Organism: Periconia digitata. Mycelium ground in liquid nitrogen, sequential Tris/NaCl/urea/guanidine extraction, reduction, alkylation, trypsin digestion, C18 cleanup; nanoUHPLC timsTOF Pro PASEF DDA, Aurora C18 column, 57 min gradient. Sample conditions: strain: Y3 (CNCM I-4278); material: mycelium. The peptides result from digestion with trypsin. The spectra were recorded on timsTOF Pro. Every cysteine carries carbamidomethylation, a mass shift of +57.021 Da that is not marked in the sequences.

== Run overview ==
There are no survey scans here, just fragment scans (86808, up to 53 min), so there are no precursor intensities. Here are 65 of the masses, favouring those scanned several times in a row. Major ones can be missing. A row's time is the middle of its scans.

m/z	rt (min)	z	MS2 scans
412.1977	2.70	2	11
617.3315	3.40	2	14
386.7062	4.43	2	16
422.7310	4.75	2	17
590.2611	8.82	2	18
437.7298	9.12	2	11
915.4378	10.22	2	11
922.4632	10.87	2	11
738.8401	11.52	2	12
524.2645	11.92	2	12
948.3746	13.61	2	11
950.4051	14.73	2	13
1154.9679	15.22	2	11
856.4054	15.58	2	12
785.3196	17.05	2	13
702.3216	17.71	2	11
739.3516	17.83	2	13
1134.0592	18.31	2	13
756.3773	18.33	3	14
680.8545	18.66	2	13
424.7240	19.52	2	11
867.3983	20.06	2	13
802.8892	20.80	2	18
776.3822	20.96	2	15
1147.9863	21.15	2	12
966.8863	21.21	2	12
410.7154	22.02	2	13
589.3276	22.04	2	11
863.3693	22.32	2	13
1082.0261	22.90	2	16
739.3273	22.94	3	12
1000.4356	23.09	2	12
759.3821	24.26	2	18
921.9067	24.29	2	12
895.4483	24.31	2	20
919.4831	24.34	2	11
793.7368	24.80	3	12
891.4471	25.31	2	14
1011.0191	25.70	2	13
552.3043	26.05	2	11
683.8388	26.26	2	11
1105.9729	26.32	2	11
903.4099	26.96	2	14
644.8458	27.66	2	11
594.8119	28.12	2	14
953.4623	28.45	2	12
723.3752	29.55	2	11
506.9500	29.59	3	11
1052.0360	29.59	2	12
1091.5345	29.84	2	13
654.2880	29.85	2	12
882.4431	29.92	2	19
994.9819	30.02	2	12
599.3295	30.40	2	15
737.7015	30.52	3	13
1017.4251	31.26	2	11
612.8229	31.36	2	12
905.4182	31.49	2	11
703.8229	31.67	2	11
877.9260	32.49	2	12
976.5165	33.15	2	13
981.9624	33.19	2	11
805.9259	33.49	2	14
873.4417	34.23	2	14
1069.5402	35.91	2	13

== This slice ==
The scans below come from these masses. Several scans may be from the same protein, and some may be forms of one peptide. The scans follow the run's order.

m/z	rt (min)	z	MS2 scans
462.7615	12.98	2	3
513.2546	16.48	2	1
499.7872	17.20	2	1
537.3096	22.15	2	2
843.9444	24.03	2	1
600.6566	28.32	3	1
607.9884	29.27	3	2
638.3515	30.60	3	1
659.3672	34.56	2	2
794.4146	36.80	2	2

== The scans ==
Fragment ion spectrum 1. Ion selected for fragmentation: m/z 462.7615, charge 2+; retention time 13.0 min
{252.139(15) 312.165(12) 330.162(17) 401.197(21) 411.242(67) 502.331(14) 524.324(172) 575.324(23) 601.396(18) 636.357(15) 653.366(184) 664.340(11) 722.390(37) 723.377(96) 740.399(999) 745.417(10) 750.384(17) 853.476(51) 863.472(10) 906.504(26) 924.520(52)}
Assigned peaks:
  411.242 y3
  524.324 y4
  653.366 y5
  740.399 y6
  853.476 y7
  401.197 b4
  722.390 y6-18
  723.377 y6-17
  924.520 p
  330.162 internal LSE
Ranked matches:
- ALSELVHR (almost certain)

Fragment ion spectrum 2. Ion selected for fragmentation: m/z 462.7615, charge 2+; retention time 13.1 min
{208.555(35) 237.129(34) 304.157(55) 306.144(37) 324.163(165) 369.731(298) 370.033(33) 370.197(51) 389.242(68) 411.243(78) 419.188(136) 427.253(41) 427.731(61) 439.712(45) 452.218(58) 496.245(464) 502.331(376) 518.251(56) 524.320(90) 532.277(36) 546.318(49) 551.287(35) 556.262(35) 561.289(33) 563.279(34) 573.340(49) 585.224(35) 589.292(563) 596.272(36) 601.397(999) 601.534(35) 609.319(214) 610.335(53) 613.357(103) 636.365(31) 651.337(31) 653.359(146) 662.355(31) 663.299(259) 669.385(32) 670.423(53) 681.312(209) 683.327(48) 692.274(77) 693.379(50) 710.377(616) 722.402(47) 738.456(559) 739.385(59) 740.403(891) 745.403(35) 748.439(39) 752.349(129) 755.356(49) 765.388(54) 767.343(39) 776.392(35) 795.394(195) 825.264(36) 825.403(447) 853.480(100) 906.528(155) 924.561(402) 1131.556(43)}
The same precursor as scan 1 and at about the same time. Shared peaks include that scan's y3, y4, y5, y6 and y7.
Assigned peaks:
  411.243 y3
  524.320 y4
  653.359 y5
  740.403 y6
  853.480 y7
  427.253 y7(2+)
  613.357 b6
  722.402 y6-18
Ranked matches:
- ALSELVHR (highly likely)

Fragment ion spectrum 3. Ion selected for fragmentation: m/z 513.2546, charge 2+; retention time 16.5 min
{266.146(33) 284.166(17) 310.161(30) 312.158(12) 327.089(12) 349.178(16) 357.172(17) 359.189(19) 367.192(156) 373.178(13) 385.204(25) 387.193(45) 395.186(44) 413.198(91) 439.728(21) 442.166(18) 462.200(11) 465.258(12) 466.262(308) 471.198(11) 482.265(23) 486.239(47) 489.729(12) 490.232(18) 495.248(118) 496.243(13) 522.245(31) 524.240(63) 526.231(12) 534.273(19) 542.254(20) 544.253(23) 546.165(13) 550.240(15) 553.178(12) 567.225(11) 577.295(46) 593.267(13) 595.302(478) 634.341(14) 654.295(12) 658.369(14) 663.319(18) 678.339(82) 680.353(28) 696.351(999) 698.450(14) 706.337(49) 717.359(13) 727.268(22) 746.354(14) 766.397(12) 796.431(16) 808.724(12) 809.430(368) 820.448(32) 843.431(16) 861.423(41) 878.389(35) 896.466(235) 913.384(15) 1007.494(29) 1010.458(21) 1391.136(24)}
Assigned peaks:
  367.192 y3
  466.262 y4
  595.302 y5
  696.351 y6
  809.430 y7
  896.466 y8
  577.295 y5-18
  678.339 y6-18
  439.728 y8-18(2+)
  312.158 b3-18
  413.198 b4-18
Ranked matches:
- ESLTEVGYK (almost certain)

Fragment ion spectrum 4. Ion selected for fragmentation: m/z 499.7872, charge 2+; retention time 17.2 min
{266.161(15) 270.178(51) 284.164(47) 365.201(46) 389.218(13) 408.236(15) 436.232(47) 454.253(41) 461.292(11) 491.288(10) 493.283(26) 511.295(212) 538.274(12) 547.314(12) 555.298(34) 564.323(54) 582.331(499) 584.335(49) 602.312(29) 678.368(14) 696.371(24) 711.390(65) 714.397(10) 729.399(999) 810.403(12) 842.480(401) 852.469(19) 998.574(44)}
Assigned peaks:
  511.295 y5
  582.331 y6
  729.399 y7
  365.201 y7(2+)
  842.480 y8
  270.178 b3
  852.469 b9
  266.161 y2-18
  998.574 p
  389.218 internal IFAG
Ranked matches:
- GVIFAGGLHK (almost certain)

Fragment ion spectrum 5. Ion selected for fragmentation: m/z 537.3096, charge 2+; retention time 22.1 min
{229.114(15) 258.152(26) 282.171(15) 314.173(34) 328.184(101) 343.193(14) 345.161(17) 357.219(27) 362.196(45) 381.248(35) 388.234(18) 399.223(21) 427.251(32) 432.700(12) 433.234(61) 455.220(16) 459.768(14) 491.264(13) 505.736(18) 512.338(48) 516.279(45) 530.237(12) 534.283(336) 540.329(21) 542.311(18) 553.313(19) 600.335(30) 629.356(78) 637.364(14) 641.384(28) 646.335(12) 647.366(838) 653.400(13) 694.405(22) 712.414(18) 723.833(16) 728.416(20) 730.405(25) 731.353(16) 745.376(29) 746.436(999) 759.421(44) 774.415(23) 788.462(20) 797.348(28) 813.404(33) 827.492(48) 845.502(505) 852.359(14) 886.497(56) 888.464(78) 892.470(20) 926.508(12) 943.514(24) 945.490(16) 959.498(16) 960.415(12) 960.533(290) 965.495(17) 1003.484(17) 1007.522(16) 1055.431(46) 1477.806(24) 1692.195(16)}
Assigned peaks:
  362.196 y3
  433.234 y4
  534.283 y5
  647.366 y6
  746.436 y7
  845.502 y8
  960.533 y9
  229.114 b2
  328.184 b3
  427.251 b4
  540.329 b5
  641.384 b6
  712.414 b7
  516.279 y5-18
  629.356 y6-18
  728.416 y7-18
  827.492 y8-18
  943.514 y9-17
  694.405 b7-18
  512.338 a5
Ranked matches:
- LDVVLTASQK (almost certain)

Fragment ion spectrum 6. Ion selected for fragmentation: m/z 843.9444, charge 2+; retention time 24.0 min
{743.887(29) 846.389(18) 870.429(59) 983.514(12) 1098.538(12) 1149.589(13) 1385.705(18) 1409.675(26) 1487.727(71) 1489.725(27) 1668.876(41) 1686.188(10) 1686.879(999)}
Assigned peaks:
  1149.589 y11
  1385.705 y13
  743.887 y14(2+)
  1098.538 b11
  1409.675 b14-18
Ranked matches:
- TVTHVDTSTGVLSEIK (highly likely)

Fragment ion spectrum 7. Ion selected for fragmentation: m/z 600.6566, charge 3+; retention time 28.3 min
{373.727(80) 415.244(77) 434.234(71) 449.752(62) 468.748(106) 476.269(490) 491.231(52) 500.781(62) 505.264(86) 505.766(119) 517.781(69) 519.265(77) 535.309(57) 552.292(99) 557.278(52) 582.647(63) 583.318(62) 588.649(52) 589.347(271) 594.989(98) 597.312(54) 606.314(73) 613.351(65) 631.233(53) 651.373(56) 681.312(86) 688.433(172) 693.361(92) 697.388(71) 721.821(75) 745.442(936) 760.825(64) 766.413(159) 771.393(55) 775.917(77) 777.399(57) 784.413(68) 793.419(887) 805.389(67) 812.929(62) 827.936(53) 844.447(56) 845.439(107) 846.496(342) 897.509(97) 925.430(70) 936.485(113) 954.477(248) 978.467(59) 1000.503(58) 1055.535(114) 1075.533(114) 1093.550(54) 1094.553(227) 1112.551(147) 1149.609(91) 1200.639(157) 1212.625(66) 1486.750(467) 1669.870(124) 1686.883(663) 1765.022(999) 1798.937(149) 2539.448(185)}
Assigned peaks:
  476.269 y4
  589.347 y5
  688.433 y6
  745.442 y7
  846.496 y8
  517.781 y10(2+)
  1149.609 y11
  693.361 y13(2+)
  1486.750 y14
  793.419 y15(2+)
  1686.883 y16
  651.373 b6
  766.413 b7
  434.234 b8(2+)
  954.477 b9
  1055.535 b10
  1112.551 b11
  606.314 b12(2+)
  415.244 y8-17(2+)
  784.413 y15-18(2+)
  1669.870 y16-17
  936.485 b9-18
  468.748 b9-18(2+)
  519.265 b10-18(2+)
  1094.553 b11-18
  597.312 b12-18(2+)
  594.989 p-17(3+)
Ranked matches:
- LTVTHVDTSTGVLSEIK (almost certain)

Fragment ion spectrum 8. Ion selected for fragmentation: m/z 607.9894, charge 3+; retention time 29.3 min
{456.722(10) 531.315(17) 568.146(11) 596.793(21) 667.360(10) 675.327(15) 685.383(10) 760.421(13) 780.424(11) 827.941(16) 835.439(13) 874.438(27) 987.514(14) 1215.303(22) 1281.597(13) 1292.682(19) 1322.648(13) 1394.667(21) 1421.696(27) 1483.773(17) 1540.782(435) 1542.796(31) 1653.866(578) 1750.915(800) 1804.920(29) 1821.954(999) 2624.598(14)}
Assigned peaks:
  531.315 y5
  874.438 y8
  987.514 y9
  1483.773 y13
  1540.782 y14
  1653.866 y15
  1750.915 y16
  835.439 b8
  596.793 b11(2+)
  1821.954 p
Ranked matches:
- APIGDRPQLDEVEAALK (almost certain)

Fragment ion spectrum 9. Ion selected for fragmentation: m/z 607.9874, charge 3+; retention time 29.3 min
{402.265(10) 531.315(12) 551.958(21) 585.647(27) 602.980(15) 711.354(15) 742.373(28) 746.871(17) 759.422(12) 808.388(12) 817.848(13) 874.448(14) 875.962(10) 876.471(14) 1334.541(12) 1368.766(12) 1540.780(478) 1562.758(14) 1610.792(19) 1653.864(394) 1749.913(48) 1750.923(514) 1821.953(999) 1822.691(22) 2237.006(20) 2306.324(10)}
The same precursor as scan 8 and at about the same time. Shared peaks include scan 8's y5, y8, y14, y15 and y16.
Assigned peaks:
  402.265 y4
  531.315 y5
  759.422 y7
  874.448 y8
  1368.766 y12
  742.373 y13(2+)
  1540.780 y14
  1653.864 y15
  551.958 y15(3+)
  1750.923 y16
  875.962 y16(2+)
  1562.758 b15
  1821.953 p
  876.471 y16(2+) 13C
Ranked matches:
- APIGDRPQLDEVEAALK (almost certain)

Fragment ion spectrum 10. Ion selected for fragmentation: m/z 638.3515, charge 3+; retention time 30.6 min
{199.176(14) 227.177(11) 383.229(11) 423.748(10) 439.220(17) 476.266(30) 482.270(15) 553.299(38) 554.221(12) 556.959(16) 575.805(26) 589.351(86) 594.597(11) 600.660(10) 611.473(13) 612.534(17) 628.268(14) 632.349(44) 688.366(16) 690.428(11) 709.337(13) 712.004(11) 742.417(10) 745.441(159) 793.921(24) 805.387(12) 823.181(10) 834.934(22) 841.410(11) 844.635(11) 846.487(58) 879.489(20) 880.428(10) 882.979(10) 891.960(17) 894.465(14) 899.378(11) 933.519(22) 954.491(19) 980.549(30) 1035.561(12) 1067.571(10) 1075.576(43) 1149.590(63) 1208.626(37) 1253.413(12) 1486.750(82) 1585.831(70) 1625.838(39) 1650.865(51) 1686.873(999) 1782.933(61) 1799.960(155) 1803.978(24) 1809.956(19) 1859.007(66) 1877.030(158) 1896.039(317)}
Compared with scan 7, this peptide measures about 113.08 Da heavier. The peaks in common include scan 7's y4, y5, y7, y8, y11, y14 and y16. Shifted by that mass: scan 7's b7 to 879.489 (b8 here), b9 to 1067.571 (b10 here).
Assigned peaks:
  476.266 y4
  589.351 y5
  745.441 y7
  846.487 y8
  423.748 y8(2+)
  933.519 y9
  1149.590 y11
  1486.750 y14
  1585.831 y15
  1686.873 y16
  1799.960 y17
  600.660 y17(3+)
  227.177 b2
  879.489 b8
  1067.571 b10
  834.934 y16-18(2+)
  1782.933 y17-17
  891.960 y17-17(2+)
  575.805 b11-18(2+)
  199.176 a2
  632.349 p-18(3+)
Ranked matches:
- ILTVTHVDTSTGVLSEIK (almost certain)

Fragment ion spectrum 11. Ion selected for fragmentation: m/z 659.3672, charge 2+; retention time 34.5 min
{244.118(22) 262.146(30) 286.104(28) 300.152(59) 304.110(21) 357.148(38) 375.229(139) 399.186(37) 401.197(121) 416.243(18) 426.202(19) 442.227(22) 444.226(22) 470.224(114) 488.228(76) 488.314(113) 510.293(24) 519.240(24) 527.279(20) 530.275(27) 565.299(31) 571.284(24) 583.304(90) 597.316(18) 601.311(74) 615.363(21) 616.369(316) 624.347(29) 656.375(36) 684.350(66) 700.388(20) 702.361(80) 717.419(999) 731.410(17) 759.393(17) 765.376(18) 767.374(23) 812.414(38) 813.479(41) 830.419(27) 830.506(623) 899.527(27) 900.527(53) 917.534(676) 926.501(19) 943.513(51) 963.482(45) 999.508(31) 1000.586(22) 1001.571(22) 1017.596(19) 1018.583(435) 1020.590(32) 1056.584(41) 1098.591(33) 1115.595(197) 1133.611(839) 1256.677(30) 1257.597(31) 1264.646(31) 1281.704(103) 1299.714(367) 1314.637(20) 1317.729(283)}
Assigned peaks:
  262.146 y2
  375.229 y3
  488.314 y4
  616.369 y5
  717.419 y6
  830.506 y7
  917.534 y8
  1018.583 y9
  1133.611 y10
  300.152 b3
  401.197 b4
  488.228 b5
  601.311 b6
  702.361 b7
  830.419 b8
  943.513 b9
  1056.584 b10
  700.388 y6-17
  813.479 y7-17
  899.527 y8-18
  900.527 y8-17
  1000.586 y9-18
  1001.571 y9-17
  1115.595 y10-18
  470.224 b5-18
  583.304 b6-18
  684.350 b7-18
  812.414 b8-18
  926.501 b9-17
  1317.729 p
  304.110 internal DTS
Ranked matches:
- ALDTSLTQILSR (almost certain)

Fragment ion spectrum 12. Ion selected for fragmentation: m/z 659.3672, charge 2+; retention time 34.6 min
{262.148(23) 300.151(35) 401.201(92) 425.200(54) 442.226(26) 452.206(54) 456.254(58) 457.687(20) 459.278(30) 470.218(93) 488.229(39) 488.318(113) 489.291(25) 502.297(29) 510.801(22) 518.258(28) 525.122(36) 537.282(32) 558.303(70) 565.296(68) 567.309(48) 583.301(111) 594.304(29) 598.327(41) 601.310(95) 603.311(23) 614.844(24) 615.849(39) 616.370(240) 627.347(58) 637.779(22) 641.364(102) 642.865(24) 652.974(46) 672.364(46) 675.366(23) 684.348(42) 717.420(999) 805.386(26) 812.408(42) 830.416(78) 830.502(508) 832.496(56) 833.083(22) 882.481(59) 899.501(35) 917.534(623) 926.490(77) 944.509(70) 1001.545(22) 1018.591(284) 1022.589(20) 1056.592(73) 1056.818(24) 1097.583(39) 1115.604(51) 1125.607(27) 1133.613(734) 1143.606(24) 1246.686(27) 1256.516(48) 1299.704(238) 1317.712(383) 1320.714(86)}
The same precursor as scan 11 and at about the same time. Recurring here: scan 11's y2, y4, y5, y6, y7, y8, y9 and y10.
Assigned peaks:
  262.148 y2
  488.318 y4
  616.370 y5
  717.420 y6
  830.502 y7
  917.534 y8
  459.278 y8(2+)
  1018.591 y9
  1133.613 y10
  567.309 y10(2+)
  1246.686 y11
  300.151 b3
  401.201 b4
  488.229 b5
  601.310 b6
  830.416 b8
  1056.592 b10
  1143.606 b11
  1001.545 y9-17
  1115.604 y10-18
  558.303 y10-18(2+)
  614.844 y11-18(2+)
  470.218 b5-18
  583.301 b6-18
  684.348 b7-18
  812.408 b8-18
  926.490 b9-17
  1125.607 b11-18
Ranked matches:
- ALDTSLTQILSR (almost certain)

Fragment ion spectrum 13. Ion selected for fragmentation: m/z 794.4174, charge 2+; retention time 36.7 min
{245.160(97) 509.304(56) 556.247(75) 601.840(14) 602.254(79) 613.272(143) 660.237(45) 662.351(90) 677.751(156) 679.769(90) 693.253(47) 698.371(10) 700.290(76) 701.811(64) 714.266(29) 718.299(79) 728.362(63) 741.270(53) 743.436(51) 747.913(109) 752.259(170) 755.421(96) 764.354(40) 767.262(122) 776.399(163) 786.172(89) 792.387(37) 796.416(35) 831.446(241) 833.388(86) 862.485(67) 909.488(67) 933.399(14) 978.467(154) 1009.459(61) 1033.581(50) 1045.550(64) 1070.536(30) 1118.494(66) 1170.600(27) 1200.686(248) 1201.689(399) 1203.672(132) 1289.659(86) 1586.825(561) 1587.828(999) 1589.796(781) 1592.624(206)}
Assigned peaks:
  862.485 y8
  1200.686 y12
  556.247 b6
  613.272 b7
  1170.600 b12
  1587.828 p
Ranked matches:
- GIGCPAGLSILMVSGR (about even)
- VGGKEGLGMWLRER (less likely)
Another sequence also explains some of the peaks.

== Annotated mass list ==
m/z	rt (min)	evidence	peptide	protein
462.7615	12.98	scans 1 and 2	ALSELVHR	alanine--glyoxylate transaminase (A0A9W4UNW8)
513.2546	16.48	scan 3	ESLTEVGYK	alanine--glyoxylate transaminase (A0A9W4UNW8)
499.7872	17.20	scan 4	GVIFAGGLHK	alanine--glyoxylate transaminase (A0A9W4UNW8)
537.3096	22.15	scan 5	LDVVLTASQK	alanine--glyoxylate transaminase (A0A9W4UNW8)
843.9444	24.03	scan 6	TVTHVDTSTGVLSEIK	alanine--glyoxylate transaminase (A0A9W4UNW8)
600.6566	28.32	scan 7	LTVTHVDTSTGVLSEIK	alanine--glyoxylate transaminase (A0A9W4UNW8)
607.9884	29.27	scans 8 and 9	APIGDRPQLDEVEAALK	alanine--glyoxylate transaminase (A0A9W4UNW8)
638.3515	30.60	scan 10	ILTVTHVDTSTGVLSEIK	alanine--glyoxylate transaminase (A0A9W4UNW8)
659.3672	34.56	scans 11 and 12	ALDTSLTQILSR	alanine--glyoxylate transaminase (A0A9W4UNW8)
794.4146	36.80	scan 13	GIGCPAGLSILMVSGR (only a guess)	alanine--glyoxylate transaminase (A0A9W4UNW8), if the peptide is right

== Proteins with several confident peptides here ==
- Scans 1, 2, 3, 4, 5, 6, 7, 8, 9, 10, 11 and 12: 9 peptides of alanine--glyoxylate transaminase (PDIGIT_LOCUS11434, A0A9W4UNW8). These scans cover residues 326-342, 348-373, 400-409, 472-483, 544-553 and 586-594 of its 595 residues. Scan 13 may belong here too.